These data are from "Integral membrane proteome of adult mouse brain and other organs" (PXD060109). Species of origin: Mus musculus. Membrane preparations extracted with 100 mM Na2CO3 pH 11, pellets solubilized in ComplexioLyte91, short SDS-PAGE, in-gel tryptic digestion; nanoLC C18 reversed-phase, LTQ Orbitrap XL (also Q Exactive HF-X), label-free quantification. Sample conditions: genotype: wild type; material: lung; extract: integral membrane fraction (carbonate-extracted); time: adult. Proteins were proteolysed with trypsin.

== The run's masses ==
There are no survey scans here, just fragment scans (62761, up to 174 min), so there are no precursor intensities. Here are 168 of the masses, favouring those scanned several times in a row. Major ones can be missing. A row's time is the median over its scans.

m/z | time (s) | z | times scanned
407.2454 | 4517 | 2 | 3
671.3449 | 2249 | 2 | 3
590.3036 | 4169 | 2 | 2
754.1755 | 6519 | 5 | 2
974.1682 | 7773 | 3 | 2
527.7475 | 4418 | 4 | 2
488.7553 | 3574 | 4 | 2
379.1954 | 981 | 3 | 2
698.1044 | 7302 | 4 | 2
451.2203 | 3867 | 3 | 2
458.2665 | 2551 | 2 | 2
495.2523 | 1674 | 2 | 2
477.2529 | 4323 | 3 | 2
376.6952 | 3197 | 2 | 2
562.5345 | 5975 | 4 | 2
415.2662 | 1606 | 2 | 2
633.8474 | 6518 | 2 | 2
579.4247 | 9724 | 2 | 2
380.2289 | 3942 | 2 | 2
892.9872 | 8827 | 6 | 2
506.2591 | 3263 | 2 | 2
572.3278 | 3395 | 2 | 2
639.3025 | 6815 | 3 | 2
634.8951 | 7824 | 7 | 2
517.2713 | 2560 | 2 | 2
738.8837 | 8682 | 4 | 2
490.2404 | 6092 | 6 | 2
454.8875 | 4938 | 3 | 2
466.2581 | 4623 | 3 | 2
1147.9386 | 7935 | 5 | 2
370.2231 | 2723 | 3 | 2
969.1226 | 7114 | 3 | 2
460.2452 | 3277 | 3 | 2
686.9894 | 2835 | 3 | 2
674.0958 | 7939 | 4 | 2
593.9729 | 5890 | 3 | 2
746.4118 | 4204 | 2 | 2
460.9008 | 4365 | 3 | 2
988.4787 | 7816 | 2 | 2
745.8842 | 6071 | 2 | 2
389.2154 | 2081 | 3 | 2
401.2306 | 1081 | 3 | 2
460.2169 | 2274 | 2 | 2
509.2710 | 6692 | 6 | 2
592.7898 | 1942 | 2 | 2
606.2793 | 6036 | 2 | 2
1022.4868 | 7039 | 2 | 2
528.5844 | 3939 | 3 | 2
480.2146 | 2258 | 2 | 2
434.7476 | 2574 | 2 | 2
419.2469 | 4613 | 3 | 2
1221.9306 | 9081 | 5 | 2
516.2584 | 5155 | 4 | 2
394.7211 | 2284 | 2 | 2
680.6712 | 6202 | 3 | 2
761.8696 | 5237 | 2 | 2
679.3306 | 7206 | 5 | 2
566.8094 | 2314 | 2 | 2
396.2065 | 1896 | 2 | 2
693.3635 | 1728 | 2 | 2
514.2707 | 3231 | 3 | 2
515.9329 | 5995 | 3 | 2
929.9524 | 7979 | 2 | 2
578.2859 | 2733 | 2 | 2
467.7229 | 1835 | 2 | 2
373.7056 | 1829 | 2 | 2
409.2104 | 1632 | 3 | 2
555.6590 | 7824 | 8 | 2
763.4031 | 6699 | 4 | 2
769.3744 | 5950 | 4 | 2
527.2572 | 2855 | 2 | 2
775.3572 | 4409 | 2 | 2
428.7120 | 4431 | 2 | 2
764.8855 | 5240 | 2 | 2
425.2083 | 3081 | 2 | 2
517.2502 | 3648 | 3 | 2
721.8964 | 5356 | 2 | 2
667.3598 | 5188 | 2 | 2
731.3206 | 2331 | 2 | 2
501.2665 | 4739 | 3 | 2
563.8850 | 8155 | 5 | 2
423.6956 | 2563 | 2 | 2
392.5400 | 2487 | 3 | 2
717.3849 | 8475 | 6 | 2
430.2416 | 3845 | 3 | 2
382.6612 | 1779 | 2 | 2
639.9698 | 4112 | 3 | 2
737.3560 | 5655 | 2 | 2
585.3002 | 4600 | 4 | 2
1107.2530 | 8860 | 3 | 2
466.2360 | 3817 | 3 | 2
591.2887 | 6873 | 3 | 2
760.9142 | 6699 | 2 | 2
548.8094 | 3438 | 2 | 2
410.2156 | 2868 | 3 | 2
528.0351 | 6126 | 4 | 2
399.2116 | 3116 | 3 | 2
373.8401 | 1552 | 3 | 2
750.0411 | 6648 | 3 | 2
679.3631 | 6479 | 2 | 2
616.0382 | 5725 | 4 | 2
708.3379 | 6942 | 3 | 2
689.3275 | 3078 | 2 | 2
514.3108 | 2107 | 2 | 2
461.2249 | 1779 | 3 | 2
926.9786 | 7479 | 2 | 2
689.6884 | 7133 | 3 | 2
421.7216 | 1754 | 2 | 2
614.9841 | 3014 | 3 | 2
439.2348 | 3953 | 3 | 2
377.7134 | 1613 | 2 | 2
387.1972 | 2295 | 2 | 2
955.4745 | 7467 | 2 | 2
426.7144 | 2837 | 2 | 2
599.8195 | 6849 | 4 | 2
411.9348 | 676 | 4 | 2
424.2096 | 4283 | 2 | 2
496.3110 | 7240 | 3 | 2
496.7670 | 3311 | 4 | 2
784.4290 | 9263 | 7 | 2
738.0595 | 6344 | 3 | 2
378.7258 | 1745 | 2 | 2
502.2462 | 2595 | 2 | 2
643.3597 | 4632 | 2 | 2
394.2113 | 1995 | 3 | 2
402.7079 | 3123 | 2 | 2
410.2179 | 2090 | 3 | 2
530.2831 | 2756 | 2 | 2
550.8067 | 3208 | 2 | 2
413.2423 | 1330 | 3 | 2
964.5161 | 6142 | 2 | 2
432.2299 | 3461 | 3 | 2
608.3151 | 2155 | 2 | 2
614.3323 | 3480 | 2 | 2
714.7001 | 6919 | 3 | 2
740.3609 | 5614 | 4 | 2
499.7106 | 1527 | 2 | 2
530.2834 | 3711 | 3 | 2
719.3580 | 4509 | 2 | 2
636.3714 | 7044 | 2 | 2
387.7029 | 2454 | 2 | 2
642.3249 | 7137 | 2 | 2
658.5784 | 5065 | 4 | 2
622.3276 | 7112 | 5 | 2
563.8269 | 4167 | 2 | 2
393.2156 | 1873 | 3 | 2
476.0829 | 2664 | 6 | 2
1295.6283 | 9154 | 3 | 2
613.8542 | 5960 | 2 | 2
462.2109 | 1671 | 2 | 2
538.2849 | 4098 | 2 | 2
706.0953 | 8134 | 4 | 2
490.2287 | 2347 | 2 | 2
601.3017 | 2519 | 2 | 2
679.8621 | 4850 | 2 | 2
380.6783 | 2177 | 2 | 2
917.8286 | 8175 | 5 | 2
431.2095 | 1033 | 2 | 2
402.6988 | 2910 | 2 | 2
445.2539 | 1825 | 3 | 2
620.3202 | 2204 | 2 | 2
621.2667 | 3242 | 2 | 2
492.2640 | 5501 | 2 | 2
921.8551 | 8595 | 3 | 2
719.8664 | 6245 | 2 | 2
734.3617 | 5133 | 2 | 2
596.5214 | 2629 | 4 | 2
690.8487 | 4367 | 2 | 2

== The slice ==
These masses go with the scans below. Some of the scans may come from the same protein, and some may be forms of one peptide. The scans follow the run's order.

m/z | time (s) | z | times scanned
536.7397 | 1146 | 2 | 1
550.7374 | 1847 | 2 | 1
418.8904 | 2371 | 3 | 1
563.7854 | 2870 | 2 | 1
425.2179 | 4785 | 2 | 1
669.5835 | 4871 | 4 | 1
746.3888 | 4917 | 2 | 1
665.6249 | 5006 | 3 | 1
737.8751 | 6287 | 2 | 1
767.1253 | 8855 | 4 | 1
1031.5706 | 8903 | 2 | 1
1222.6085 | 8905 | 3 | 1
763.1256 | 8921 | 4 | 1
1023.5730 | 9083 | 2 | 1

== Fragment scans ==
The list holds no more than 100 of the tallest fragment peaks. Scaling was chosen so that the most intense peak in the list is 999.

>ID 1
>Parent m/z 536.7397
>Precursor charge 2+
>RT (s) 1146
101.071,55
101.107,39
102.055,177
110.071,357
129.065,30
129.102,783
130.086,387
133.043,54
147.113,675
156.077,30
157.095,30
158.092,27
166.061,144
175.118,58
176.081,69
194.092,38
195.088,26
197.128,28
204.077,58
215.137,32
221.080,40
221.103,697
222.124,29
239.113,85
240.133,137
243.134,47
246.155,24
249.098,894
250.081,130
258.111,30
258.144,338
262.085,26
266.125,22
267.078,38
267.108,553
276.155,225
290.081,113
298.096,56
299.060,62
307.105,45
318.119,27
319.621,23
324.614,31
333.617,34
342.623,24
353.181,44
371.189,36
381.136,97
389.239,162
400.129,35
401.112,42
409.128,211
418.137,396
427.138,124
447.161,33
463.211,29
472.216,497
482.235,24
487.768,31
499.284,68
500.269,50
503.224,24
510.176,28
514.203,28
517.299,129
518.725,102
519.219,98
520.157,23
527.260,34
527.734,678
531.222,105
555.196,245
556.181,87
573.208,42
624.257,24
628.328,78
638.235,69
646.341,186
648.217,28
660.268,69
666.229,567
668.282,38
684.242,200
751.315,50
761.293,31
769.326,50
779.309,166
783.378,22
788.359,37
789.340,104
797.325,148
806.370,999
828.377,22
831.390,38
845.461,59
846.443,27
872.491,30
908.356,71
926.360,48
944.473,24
Putative peptide: EHC[+57.0215]EQLEK
Probability correct: 0.99
Explained peaks: 101.071 [Q immonium]; 101.107 [K immonium]; 102.055 [a1]; 110.071 [H immonium]; 129.102 [y1-18]; 130.086 [y1-17]; 133.043 [C(cam) immonium]; 147.113 [y1]; 215.137 [internal LE-28]; 239.113 [a2]; 243.134 [internal LE]; 249.098 [b2-18]; 258.111 [internal EQ]; 258.144 [y2-18]; 262.085 [internal C[+57.0215]E-28]; 267.108 [b2]; 276.155 [y2]; 290.081 [internal C[+57.0215]E]; 298.096 [internal HC[+57.0215]]; 333.617 [b5-18(2+)]; 342.623 [b5(2+)]; 353.181 [internal EQL-18]; 371.189 [internal EQL]; 389.239 [y3]; 400.129 [internal C[+57.0215]EQ-18]; 409.128 [b3-18]; 418.137 [internal C[+57.0215]EQ]; 427.138 [b3]; 463.211 [y7-18(2+)]; 472.216 [y7(2+)]; 499.284 [y4-18]; 500.269 [y4-17]; 517.299 [y4]; 527.734 [precursor-18(2+)]; 531.222 [internal C[+57.0215]EQL]; 555.196 [internal HC[+57.0215]EQ]; 556.181 [b4]; 628.328 [y5-18]; 646.341 [y5]; 666.229 [b5-18]; 684.242 [b5]; 769.326 [a6]; 779.309 [b6-18]; 788.359 [y6-18]; 789.340 [y6-17]; 797.325 [b6]; 806.370 [y6]; 908.356 [b7-18]; 926.360 [b7]

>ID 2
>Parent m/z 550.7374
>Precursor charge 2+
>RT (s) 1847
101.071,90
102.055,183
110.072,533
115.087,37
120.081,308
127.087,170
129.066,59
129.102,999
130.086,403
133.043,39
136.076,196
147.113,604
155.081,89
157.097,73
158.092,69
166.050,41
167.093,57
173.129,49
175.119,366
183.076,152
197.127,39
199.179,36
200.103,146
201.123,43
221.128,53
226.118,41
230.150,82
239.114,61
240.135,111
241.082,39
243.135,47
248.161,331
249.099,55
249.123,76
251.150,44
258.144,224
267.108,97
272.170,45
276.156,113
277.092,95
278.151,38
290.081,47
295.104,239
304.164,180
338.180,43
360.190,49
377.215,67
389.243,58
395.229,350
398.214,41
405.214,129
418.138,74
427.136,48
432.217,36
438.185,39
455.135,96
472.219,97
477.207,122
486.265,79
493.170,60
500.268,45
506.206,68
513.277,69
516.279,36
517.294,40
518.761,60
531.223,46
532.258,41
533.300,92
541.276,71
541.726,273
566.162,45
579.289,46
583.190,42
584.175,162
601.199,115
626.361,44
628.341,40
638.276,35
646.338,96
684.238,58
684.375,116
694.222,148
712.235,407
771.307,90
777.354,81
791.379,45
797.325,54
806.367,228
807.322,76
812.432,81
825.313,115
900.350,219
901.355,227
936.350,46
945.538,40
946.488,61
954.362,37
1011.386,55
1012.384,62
Relative to scan 1, this peptide measures about 28.00 Da heavier. Recurring here: scan 1's y1, y2, y3, y4, y5, y6 and y7(2+). Shifted by that mass: that scan's b2 to 295.104, b3 to 455.135, b4 to 584.175, b5 to 712.235, b6 to 825.313.
Putative peptide: [+27.9949]-EHC[+57.0215]EQLEK
Probability correct: 0.85
Explained peaks: 101.071 [Q immonium]; 102.055 [E immonium]; 110.072 [H immonium]; 129.102 [y1-18]; 130.086 [y1-17]; 133.043 [C(cam) immonium]; 147.113 [y1]; 258.144 [y2-18]; 267.108 [a2]; 276.156 [y2]; 277.092 [b2-18]; 295.104 [b2]; 389.243 [y3]; 418.138 [internal C[+57.0215]EQ]; 427.136 [a3]; 455.135 [b3]; 472.219 [y7(2+)]; 500.268 [y4-17]; 517.294 [y4]; 531.223 [internal C[+57.0215]EQL]; 541.726 [precursor-18(2+)]; 566.162 [b4-18]; 584.175 [b4]; 646.338 [y5]; 684.238 [a5]; 694.222 [b5-18]; 712.235 [b5]; 797.325 [a6]; 806.367 [y6]; 825.313 [b6]; 936.350 [b7-18]; 954.362 [b7]

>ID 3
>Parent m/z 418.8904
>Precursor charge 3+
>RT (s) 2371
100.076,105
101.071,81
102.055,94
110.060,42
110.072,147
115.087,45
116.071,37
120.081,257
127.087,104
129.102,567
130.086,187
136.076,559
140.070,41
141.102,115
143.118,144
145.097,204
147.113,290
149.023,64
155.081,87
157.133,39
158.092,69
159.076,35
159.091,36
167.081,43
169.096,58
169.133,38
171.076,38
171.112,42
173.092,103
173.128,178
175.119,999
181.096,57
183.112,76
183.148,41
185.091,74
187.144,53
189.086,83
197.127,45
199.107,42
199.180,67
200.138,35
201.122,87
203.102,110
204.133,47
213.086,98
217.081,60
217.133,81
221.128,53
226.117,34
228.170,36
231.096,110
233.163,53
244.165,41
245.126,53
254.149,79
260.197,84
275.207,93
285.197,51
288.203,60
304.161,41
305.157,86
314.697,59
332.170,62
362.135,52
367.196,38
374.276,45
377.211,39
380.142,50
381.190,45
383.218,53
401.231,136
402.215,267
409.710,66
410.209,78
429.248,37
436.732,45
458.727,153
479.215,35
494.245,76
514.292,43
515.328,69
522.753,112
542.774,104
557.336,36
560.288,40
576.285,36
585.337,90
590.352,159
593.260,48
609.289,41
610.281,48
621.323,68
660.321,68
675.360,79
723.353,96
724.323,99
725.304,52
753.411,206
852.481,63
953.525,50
Putative peptide: ATETVYSEVKK
Probability correct: 0.99
Explained peaks: 102.055 [E immonium]; 129.102 [y1-18]; 130.086 [y1-17]; 136.076 [Y immonium]; 145.097 [a2]; 147.113 [y1]; 155.081 [b2-18]; 173.092 [b2]; 275.207 [y2]; 362.135 [internal YSE-18]; 374.276 [y3]; 377.211 [y6(2+)]; 380.142 [internal YSE]; 479.215 [internal VYSE]; 590.352 [y5]; 753.411 [y6]; 852.481 [y7]; 953.525 [y8]

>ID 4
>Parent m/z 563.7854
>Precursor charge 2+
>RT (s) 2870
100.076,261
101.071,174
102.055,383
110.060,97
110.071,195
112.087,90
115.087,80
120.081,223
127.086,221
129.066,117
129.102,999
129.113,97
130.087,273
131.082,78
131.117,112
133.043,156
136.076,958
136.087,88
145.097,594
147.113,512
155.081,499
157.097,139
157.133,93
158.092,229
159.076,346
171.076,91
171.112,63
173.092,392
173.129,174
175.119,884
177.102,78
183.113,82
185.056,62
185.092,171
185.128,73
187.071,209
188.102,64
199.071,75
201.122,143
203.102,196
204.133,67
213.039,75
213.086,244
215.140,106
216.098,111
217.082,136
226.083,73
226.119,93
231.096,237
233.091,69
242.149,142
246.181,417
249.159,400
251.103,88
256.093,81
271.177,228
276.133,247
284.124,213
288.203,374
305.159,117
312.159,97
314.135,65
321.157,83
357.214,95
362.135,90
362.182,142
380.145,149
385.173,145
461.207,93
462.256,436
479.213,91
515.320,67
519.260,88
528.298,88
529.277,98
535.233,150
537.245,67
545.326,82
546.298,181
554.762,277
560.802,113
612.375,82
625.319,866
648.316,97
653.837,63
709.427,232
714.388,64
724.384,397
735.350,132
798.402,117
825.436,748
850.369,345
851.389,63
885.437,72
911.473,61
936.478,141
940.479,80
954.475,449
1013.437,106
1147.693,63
Compared with scan 3, the neutral mass is about 128.09 Da lighter. The peaks in common include scan 3's b2 and y1. Shifted by that mass: that scan's y3 to 246.181 (y2 here), y5 to 462.256 (y4 here), y6 to 625.319 (y5 here), y7 to 724.384 (y6 here), y8 to 825.436 (y7 here).
Putative peptide: ATETVYSEVK
Probability correct: 0.99
Explained peaks: 102.055 [E immonium]; 129.102 [y1-18]; 130.087 [y1-17]; 136.076 [Y immonium]; 145.097 [a2]; 147.113 [y1]; 155.081 [b2-18]; 173.092 [b2]; 246.181 [y2]; 284.124 [b3-18]; 357.214 [y3-18]; 362.135 [internal YSE-18]; 380.145 [internal YSE]; 385.173 [b4-18]; 462.256 [y4]; 479.213 [internal VYSE]; 519.260 [y9-18(2+)]; 625.319 [y5]; 724.384 [y6]; 825.436 [y7]; 954.475 [y8]

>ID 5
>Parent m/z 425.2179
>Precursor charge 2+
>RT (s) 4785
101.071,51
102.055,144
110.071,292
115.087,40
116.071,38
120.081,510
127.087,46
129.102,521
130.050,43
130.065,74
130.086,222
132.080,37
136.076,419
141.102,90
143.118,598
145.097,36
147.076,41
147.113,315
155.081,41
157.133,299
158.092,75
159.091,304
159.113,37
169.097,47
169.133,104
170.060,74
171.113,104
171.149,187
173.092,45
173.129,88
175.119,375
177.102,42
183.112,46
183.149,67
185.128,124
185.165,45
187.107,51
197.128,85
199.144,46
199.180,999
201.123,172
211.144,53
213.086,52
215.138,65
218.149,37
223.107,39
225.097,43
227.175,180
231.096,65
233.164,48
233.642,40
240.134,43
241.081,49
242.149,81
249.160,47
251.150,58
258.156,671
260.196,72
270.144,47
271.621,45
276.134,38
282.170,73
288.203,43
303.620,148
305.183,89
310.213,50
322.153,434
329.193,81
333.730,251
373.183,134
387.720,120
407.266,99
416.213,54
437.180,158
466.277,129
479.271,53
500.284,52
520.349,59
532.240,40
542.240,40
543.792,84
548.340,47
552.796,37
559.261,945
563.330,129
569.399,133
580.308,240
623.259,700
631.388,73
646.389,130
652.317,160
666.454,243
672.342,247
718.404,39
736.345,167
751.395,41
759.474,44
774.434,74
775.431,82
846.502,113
Putative peptide: no confident match

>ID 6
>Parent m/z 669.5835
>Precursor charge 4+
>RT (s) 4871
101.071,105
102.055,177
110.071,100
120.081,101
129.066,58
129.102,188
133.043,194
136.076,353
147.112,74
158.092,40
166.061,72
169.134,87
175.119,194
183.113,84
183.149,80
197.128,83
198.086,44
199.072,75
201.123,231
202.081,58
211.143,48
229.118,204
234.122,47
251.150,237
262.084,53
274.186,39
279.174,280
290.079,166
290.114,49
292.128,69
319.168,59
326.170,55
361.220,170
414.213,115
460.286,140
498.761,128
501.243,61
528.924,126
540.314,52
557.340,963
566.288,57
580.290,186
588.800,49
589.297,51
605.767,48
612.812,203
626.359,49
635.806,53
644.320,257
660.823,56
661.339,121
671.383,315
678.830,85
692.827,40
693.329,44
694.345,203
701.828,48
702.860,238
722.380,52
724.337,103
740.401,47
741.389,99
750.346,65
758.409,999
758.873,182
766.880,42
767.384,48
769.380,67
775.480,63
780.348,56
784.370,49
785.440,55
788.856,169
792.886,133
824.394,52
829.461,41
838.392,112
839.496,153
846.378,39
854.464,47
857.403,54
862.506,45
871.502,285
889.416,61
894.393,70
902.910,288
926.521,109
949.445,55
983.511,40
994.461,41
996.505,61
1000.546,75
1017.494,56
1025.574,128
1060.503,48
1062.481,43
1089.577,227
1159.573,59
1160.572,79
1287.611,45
Putative peptide: IDPIKREDAGEYQC[+57.0215]EISNPVSVR
Probability correct: 0.99
Explained peaks: 101.071 [Q immonium]; 102.055 [E immonium]; 129.066 [internal AG]; 133.043 [C(cam) immonium]; 136.076 [Y immonium]; 158.092 [y1-17]; 169.134 [internal PV-28]; 175.119 [y1]; 183.149 [internal PI-28]; 197.128 [internal PV]; 201.123 [a2]; 202.081 [internal SN]; 211.143 [internal PI]; 229.118 [b2]; 262.084 [internal C[+57.0215]E-28]; 274.186 [y2]; 279.174 [y5(2+)]; 290.079 [internal C[+57.0215]E]; 292.128 [internal YQ]; 326.170 [b3]; 361.220 [y3]; 460.286 [y4]; 540.314 [y5-17]; 557.340 [y5]; 612.812 [b11(2+)]; 635.806 [y11-18(2+)]; 671.383 [y6]; 694.345 [b12(2+)]; 740.401 [y7-18]; 741.389 [y7-17]; 758.409 [y7]; 838.392 [b14(2+)]; 846.378 [y15-17(2+)]; 854.464 [y8-17]; 871.502 [y8]; 894.393 [b15-17(2+)]; 902.910 [b15(2+)]; 983.511 [y9-17]; 994.461 [b17-17(2+)]; 1000.546 [y9]; 1160.572 [y10]

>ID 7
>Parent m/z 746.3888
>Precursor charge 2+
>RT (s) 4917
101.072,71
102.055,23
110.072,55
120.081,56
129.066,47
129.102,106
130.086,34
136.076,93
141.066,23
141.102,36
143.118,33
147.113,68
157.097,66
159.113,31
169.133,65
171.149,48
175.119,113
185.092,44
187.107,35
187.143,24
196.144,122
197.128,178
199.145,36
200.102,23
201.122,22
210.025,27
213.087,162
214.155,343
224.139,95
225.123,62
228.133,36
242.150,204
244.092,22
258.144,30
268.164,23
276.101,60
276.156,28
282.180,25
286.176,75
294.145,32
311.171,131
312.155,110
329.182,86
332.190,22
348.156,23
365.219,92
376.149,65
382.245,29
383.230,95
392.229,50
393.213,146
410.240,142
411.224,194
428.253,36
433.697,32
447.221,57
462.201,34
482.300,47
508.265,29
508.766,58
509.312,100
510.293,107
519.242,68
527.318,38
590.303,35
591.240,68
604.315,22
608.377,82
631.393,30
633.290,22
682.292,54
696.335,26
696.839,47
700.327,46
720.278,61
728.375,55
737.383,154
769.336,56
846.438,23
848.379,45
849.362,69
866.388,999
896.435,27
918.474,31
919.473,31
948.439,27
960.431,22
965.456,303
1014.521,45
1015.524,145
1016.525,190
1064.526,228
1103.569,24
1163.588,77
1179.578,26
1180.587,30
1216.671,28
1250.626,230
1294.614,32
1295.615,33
Putative peptide: QLSVVVPSYNEEK
Probability correct: 0.99
Explained peaks: 101.072 [a1]; 102.055 [E immonium]; 129.102 [y1-18]; 130.086 [y1-17]; 136.076 [Y immonium]; 147.113 [y1]; 157.097 [internal PS-28]; 159.113 [internal SV-28]; 169.133 [internal VP-28]; 171.149 [internal VV-28]; 185.092 [internal PS]; 187.107 [internal SV]; 197.128 [internal VP]; 199.145 [internal VV]; 201.122 [internal LS]; 214.155 [a2]; 224.139 [b2-18]; 225.123 [b2-17]; 242.150 [b2]; 244.092 [internal NE]; 258.144 [y2-18]; 268.164 [internal SVV-18]; 276.156 [y2]; 286.176 [internal SVV]; 311.171 [b3-18]; 312.155 [b3-17]; 329.182 [b3]; 348.156 [internal PSY]; 383.230 [internal VVPS]; 410.240 [b4-18]; 411.224 [b4-17]; 428.253 [b4]; 433.697 [y7(2+)]; 447.221 [internal VPSY]; 462.201 [internal PSYN]; 509.312 [b5-18]; 510.293 [b5-17]; 519.242 [y4]; 527.318 [b5]; 591.240 [internal PSYNE]; 608.377 [b6-18]; 720.278 [internal PSYNEE]; 737.383 [precursor-18(2+)]; 769.336 [y6]; 848.379 [y7-18]; 849.362 [y7-17]; 866.388 [y7]; 948.439 [y8-17]; 965.456 [y8]; 1064.526 [y9]; 1163.588 [y10]; 1250.626 [y11]

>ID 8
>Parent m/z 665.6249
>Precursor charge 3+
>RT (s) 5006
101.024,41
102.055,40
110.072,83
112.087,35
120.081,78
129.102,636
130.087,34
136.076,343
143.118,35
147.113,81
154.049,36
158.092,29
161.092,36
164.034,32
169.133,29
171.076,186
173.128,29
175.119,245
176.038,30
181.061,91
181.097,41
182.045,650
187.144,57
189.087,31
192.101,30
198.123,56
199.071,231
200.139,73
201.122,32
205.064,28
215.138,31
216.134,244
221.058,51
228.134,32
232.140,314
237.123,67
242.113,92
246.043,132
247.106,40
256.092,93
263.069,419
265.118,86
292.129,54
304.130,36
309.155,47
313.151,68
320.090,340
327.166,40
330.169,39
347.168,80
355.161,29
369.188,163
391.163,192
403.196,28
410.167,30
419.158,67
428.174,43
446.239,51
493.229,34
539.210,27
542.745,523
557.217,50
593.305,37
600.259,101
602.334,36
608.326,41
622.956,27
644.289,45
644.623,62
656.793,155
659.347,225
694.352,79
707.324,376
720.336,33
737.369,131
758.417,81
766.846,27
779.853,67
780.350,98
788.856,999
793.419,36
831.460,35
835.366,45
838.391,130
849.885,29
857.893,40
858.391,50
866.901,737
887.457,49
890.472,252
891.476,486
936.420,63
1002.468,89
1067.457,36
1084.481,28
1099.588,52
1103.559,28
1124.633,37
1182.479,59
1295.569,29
Putative peptide: DM[+15.9949]GVYTLDMTDENYRR
Probability correct: 0.99
Explained peaks: 102.055 [E immonium]; 112.087 [R-17 immonium]; 136.076 [Y immonium]; 158.092 [y1-17]; 175.119 [y1]; 187.144 [internal TL-28]; 199.071 [b2-64]; 205.064 [internal M[+15.9949]G]; 215.138 [internal TL]; 237.123 [internal YT-28]; 247.106 [internal YT-18]; 256.092 [b3-64]; 263.069 [b2]; 265.118 [internal YT]; 304.130 [internal M[+15.9949]GV]; 320.090 [b3]; 355.161 [b4-64]; 369.188 [y5(2+)]; 391.163 [a4]; 419.158 [b4]; 493.229 [internal YTLD]; 542.745 [y8(2+)]; 600.259 [y9(2+)]; 608.326 [y4]; 644.289 [precursor-64(3+)]; 644.623 [precursor-64(3+) 13C]; 707.324 [y11(2+)]; 720.336 [y5-17]; 737.369 [y5]; 779.853 [y12-18(2+)]; 780.350 [y12-17(2+)]; 788.856 [y12(2+)]; 835.366 [y6-17]; 838.391 [y13(2+)]; 857.893 [y14-18(2+)]; 858.391 [y14-17(2+)]; 866.901 [y14(2+)]; 936.420 [y7-17]; 1067.457 [y8-17]; 1084.481 [y8]; 1182.479 [y9-17]; 1295.569 [y10-17]

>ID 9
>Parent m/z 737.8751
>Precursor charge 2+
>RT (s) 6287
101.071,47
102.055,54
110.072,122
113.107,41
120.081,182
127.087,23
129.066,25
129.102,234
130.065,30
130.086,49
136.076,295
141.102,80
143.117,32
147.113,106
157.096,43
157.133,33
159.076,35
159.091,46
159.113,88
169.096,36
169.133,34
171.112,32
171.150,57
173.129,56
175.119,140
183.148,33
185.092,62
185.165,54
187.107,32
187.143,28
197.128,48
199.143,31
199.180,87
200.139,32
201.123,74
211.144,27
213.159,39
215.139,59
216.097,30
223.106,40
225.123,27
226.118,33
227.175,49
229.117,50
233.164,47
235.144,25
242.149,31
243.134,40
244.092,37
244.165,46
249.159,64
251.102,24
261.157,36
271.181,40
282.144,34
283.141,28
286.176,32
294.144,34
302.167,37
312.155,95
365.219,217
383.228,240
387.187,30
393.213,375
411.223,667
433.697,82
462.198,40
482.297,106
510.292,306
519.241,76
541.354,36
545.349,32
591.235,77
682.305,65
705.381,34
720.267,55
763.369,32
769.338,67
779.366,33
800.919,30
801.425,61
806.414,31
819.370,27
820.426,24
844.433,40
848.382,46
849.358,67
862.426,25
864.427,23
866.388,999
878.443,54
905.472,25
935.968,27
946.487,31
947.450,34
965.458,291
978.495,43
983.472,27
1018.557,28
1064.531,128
Relative to scan 7, the neutral mass is about 17.03 Da lighter. The peaks in common include that scan's y1, y4, y6, y7, y7(2+), y8 and y9. Shifted by that mass: scan 7's b2 to 225.123, b3 to 312.155, b4 to 411.223, b5 to 510.292.
Putative peptide: [-17.0265]-QLSVVVPSYNEEK
Probability correct: 0.99
Explained peaks: 101.071 [Q immonium]; 102.055 [E immonium]; 129.102 [y1-18]; 130.086 [y1-17]; 136.076 [Y immonium]; 147.113 [y1]; 157.096 [internal PS-28]; 159.113 [internal SV-28]; 169.096 [internal SV-18]; 171.150 [internal VV-28]; 173.129 [internal LS-28]; 185.092 [internal PS]; 187.107 [internal SV]; 197.128 [a2]; 199.143 [internal VV]; 201.123 [internal LS]; 216.097 [internal NE-28]; 223.106 [internal SY-28]; 225.123 [b2]; 244.092 [internal NE]; 251.102 [internal SY]; 286.176 [internal SVV]; 294.144 [b3-18]; 312.155 [b3]; 383.228 [a4]; 387.187 [y3-18]; 393.213 [b4-18]; 411.223 [b4]; 433.697 [y7(2+)]; 462.198 [internal PSYN]; 482.297 [a5]; 510.292 [b5]; 519.241 [y4]; 682.305 [y5]; 769.338 [y6]; 848.382 [y7-18]; 849.358 [y7-17]; 866.388 [y7]; 947.450 [y8-18]; 965.458 [y8]; 1064.531 [y9]

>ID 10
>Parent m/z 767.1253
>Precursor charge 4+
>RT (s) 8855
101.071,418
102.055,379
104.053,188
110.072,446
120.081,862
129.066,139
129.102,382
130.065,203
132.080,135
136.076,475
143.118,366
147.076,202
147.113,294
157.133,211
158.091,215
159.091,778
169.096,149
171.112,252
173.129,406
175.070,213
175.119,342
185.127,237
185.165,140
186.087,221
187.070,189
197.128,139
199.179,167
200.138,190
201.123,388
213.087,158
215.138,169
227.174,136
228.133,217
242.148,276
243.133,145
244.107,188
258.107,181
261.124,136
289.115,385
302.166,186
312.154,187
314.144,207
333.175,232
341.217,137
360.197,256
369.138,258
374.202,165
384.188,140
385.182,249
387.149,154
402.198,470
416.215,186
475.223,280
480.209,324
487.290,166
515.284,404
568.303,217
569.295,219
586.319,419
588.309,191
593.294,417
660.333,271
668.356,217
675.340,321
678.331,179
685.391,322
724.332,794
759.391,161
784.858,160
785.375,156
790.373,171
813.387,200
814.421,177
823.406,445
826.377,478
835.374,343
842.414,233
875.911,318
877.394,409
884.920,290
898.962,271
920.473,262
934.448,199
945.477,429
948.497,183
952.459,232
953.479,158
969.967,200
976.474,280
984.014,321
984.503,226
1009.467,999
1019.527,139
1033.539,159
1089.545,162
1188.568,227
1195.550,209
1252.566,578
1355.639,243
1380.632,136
Putative peptide: SSNLLAVETASLEEQLQGWGEVMLM[+15.9949]ADK
Probability correct: 0.98
Explained peaks: 101.071 [Q immonium]; 102.055 [E immonium]; 104.053 [M immonium]; 129.102 [y1-18]; 147.076 [a2]; 147.113 [y1]; 159.091 [W immonium]; 175.070 [b2]; 261.124 [a3]; 289.115 [b3]; 333.175 [y3]; 341.217 [internal NLL]; 369.138 [internal EEQ-18]; 374.202 [a4]; 384.188 [b4-18]; 387.149 [internal EEQ]; 402.198 [b4]; 416.215 [y4-64]; 480.209 [y4]; 487.290 [a5]; 515.284 [b5]; 568.303 [b6-18]; 569.295 [b6-17]; 586.319 [b6]; 593.294 [y5]; 668.356 [b7-17]; 685.391 [b7]; 724.332 [y6]; 814.421 [b8]; 823.406 [y7]; 875.911 [y15(2+)]; 934.448 [y8-18]; 945.477 [y9-64]; 952.459 [y8]; 1009.467 [y9]; 1188.568 [y11-64]; 1195.550 [y10]; 1252.566 [y11]; 1380.632 [y12]
Likely also present: NAQAPAHPSAHLEEDTVVAVLNTIHEIVSDSLDNAR [z=5] - 175.119 [y1]; 186.087 [b2]; 314.144 [b3]; 360.197 [y3]; 385.182 [b4]; 475.223 [y4]; 588.309 [y5]; 675.340 [y6]; 790.373 [y7]; 976.474 [y9]

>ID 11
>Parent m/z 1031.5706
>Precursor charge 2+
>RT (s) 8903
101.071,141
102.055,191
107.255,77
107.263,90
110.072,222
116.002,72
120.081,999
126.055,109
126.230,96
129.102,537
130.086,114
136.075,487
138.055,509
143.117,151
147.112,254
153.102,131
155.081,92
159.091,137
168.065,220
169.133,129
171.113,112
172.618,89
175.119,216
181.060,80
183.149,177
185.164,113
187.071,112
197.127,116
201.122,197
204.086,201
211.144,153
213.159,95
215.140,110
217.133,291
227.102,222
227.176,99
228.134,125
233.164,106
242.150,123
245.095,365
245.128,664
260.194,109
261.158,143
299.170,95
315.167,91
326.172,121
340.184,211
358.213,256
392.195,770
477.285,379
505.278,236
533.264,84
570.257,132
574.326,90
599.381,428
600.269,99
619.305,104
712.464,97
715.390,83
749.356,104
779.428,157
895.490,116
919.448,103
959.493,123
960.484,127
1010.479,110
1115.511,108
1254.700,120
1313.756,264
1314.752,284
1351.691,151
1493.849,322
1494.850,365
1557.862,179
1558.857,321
Putative peptide: FPFIPM[+15.9949]PLDYILPELLK
Probability correct: 0.99
Explained peaks: 102.055 [E immonium]; 120.081 [F immonium]; 129.102 [y1-18]; 130.086 [y1-17]; 136.075 [Y immonium]; 147.112 [y1]; 217.133 [a2]; 245.128 [b2]; 260.194 [y2]; 326.172 [internal PLD]; 340.184 [internal LPE]; 358.213 [internal PFI]; 392.195 [b3]; 477.285 [a4]; 505.278 [b4]; 570.257 [internal PM[+15.9949]PLD]; 599.381 [y5]; 712.464 [y6]; 749.356 [b6]; 779.428 [y13(2+)]; 959.493 [b8]; 1313.756 [y11]; 1314.752 [y11 13C]; 1493.849 [y13-64]; 1494.850 [y13-64 13C]; 1557.862 [y13]; 1558.857 [y13 13C]

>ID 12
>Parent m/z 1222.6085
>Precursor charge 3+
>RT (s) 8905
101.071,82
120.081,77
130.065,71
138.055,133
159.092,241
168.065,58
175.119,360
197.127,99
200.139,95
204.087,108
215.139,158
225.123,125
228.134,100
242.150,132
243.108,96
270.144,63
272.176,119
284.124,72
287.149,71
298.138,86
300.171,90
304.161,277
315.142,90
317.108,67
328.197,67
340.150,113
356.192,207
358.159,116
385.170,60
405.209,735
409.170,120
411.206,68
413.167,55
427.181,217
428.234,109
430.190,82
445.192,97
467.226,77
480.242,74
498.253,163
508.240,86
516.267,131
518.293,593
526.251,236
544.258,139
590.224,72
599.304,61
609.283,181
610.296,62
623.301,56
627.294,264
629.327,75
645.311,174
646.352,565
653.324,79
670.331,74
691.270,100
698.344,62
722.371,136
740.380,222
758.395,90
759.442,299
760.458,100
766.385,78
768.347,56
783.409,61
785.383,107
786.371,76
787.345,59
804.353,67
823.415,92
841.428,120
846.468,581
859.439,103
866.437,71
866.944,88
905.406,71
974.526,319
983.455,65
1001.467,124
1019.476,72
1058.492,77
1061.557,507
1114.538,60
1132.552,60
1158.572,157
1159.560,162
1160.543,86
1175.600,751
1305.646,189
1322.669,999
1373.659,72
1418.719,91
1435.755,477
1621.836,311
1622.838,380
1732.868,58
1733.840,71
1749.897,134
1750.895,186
Putative peptide: ELDSVTLTC[+57.0215]LSNDIGANIQWLFNSQSLQLTER
Probability correct: 0.99
Explained peaks: 101.071 [Q immonium]; 120.081 [F immonium]; 159.092 [W immonium]; 175.119 [y1]; 200.139 [internal NI-28]; 215.139 [a2]; 225.123 [b2-18]; 228.134 [internal NI]; 242.150 [internal IQ]; 243.108 [internal GAN]; 272.176 [internal WL-28]; 300.171 [internal WL]; 304.161 [y2]; 317.108 [internal SND]; 340.150 [b3-18]; 356.192 [internal NIQ]; 358.159 [b3]; 405.209 [y3]; 427.181 [b4-18]; 430.190 [internal LSND]; 445.192 [b4]; 516.267 [a5]; 518.293 [y4]; 526.251 [b5-18]; 544.258 [b5]; 627.294 [b6-18]; 629.327 [y5-17]; 645.311 [b6]; 646.352 [y5]; 653.324 [y11-17(2+)]; 740.380 [b7-18]; 758.395 [b7]; 759.442 [y6]; 841.428 [b8-18]; 846.468 [y7]; 859.439 [b8]; 866.437 [y14-18(2+)]; 866.944 [y14-17(2+)]; 974.526 [y8]; 1001.467 [b9-18]; 1019.476 [b9]; 1061.557 [y9]; 1114.538 [b10-18]; 1132.552 [b10]; 1158.572 [y10-17]; 1175.600 [y10]; 1305.646 [y11-17]; 1322.669 [y11]; 1418.719 [y12-17]; 1435.755 [y12]; 1621.836 [y13]; 1622.838 [y13 13C]; 1732.868 [y14-17]; 1749.897 [y14]; 1750.895 [y14 13C]

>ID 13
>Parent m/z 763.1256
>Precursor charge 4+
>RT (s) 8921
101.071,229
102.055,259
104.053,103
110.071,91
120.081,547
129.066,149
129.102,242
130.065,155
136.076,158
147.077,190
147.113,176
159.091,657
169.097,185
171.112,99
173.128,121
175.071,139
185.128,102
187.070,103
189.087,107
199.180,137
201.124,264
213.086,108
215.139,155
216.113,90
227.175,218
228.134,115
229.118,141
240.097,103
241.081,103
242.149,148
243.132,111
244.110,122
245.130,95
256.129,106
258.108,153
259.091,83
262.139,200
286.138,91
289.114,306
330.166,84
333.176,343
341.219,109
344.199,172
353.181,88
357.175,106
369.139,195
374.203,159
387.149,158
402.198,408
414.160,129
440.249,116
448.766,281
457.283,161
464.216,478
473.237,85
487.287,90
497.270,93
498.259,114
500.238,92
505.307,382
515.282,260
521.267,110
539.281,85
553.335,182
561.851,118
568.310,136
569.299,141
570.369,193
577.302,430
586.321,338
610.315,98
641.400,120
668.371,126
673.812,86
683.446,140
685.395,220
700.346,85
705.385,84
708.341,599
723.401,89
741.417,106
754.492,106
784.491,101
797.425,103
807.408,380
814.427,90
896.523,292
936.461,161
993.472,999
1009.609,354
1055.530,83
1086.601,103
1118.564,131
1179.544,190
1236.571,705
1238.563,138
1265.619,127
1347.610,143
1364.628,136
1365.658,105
Compared with scan 10, this peptide measures about 16.00 Da lighter. Recurring here: that scan's b2, b3, b4, b5, b6, b8, y1 and y3. Shifted by that mass: scan 10's y4 to 464.216, y5 to 577.302, y6 to 708.341, y7 to 807.408, y9 to 993.472.
Putative peptide: SSNLLAVETASLEEQLQGWGEVMLMADK
Probability correct: 0.99
Explained peaks: 101.071 [Q immonium]; 102.055 [E immonium]; 104.053 [M immonium]; 129.102 [y1-18]; 147.077 [a2]; 147.113 [y1]; 159.091 [W immonium]; 171.112 [internal AV]; 173.128 [internal SL-28]; 175.071 [b2]; 185.128 [internal LA]; 187.070 [internal GE]; 199.180 [internal LL-28]; 201.124 [internal SL]; 215.139 [internal LE-28]; 227.175 [internal LL]; 228.134 [internal NL]; 229.118 [internal VE]; 240.097 [internal EQ-18]; 241.081 [internal EE-18]; 242.149 [internal QL]; 243.132 [internal LE]; 245.130 [internal ML]; 258.108 [internal EQ]; 259.091 [internal EE]; 262.139 [y2]; 286.138 [internal GEV]; 289.114 [b3]; 330.166 [internal VET]; 333.176 [y3]; 341.219 [internal NLL]; 344.199 [internal VML]; 369.139 [internal EEQ-18]; 374.203 [a4]; 387.149 [internal EEQ]; 402.198 [b4]; 464.216 [y4]; 487.287 [a5]; 497.270 [b5-18]; 498.259 [b5-17]; 500.238 [internal LEEQ]; 515.282 [b5]; 568.310 [b6-18]; 577.302 [y5]; 586.321 [b6]; 673.812 [y12-18(2+)]; 708.341 [y6]; 807.408 [y7]; 814.427 [b8]; 993.472 [y9]; 1055.530 [b11-18]; 1179.544 [y10]; 1236.571 [y11]; 1347.610 [y12-17]; 1364.628 [y12]

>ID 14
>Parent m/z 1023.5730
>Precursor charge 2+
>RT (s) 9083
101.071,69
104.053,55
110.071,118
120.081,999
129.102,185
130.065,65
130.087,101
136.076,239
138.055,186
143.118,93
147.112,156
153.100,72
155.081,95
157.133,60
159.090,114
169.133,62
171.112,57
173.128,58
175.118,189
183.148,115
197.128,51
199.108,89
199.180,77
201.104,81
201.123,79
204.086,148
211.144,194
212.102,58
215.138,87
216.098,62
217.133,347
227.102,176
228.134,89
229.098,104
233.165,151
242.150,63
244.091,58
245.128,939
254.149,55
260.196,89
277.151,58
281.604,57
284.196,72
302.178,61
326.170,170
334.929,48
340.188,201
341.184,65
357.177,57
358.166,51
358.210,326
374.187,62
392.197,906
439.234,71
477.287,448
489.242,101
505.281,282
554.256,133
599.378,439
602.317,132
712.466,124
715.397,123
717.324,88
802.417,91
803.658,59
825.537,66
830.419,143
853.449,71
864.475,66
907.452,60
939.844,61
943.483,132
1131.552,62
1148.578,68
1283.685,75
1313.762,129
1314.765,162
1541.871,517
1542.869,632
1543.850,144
Compared with scan 11, the neutral mass is about 16.00 Da lighter. Recurring here: that scan's b2, b3, b4, y1, y2, y5, y6 and y11. Shifted by that mass: that scan's y13 to 1541.871.
Putative peptide: FPFIPMPLDYILPELLK
Probability correct: 0.99
Explained peaks: 104.053 [M immonium]; 120.081 [F immonium]; 129.102 [y1-18]; 130.087 [y1-17]; 136.076 [Y immonium]; 147.112 [y1]; 183.148 [internal IP-28]; 199.108 [internal PE-28]; 201.104 [internal PM-28]; 211.144 [internal IP]; 217.133 [a2]; 227.102 [internal PE]; 229.098 [internal PM]; 245.128 [b2]; 260.196 [y2]; 326.170 [internal PLD]; 340.188 [internal LPE]; 358.210 [internal PFI]; 374.187 [b3-18]; 392.197 [b3]; 439.234 [internal IPMP]; 477.287 [a4]; 505.281 [b4]; 599.378 [y5]; 602.317 [internal PLDYI]; 712.466 [y6]; 717.324 [internal PMPLDY]; 825.537 [y7]; 830.419 [b7]; 1313.762 [y11]; 1314.765 [y11 13C]; 1541.871 [y13]; 1542.869 [y13 13C]

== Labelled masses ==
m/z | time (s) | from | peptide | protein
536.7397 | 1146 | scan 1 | EHC[+57.0215]EQLEK | Uqcrh
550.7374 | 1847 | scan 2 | [+27.9949]-EHC[+57.0215]EQLEK | Uqcrh
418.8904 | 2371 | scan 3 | ATETVYSEVKK | Ceacam1 (or a close relative)
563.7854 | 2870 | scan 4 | ATETVYSEVK | Ceacam1 (or a close relative)
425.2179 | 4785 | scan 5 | not assigned | -
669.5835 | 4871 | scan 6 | IDPIKREDAGEYQC[+57.0215]EISNPVSVR | Ceacam1
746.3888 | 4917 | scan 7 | QLSVVVPSYNEEK | Alg5
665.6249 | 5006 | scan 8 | DM[+15.9949]GVYTLDMTDENYRR | Ceacam1
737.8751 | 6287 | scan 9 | [-17.0265]-QLSVVVPSYNEEK | Alg5
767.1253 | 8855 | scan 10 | SSNLLAVETASLEEQLQGWGEVMLM[+15.9949]ADK | Arl6ip1
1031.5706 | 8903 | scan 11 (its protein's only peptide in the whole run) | FPFIPM[+15.9949]PLDYILPELLK | Bckdk (rests on one peptide)
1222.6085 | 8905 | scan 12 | ELDSVTLTC[+57.0215]LSNDIGANIQWLFNSQSLQLTER | Ceacam1
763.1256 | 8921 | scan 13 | SSNLLAVETASLEEQLQGWGEVMLMADK | Arl6ip1
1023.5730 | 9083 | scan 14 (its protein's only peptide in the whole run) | FPFIPMPLDYILPELLK | Bckdk (rests on one peptide)

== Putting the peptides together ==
- Scans 3, 4, 6, 8 and 12: 5 peptides of Cell adhesion molecule CEACAM1 (Ceacam1, P31809). These scans cover residues 116-131, 338-369, 381-403 and 510-520 of its 521 residues. 2 of the peptides could also come from a close relative.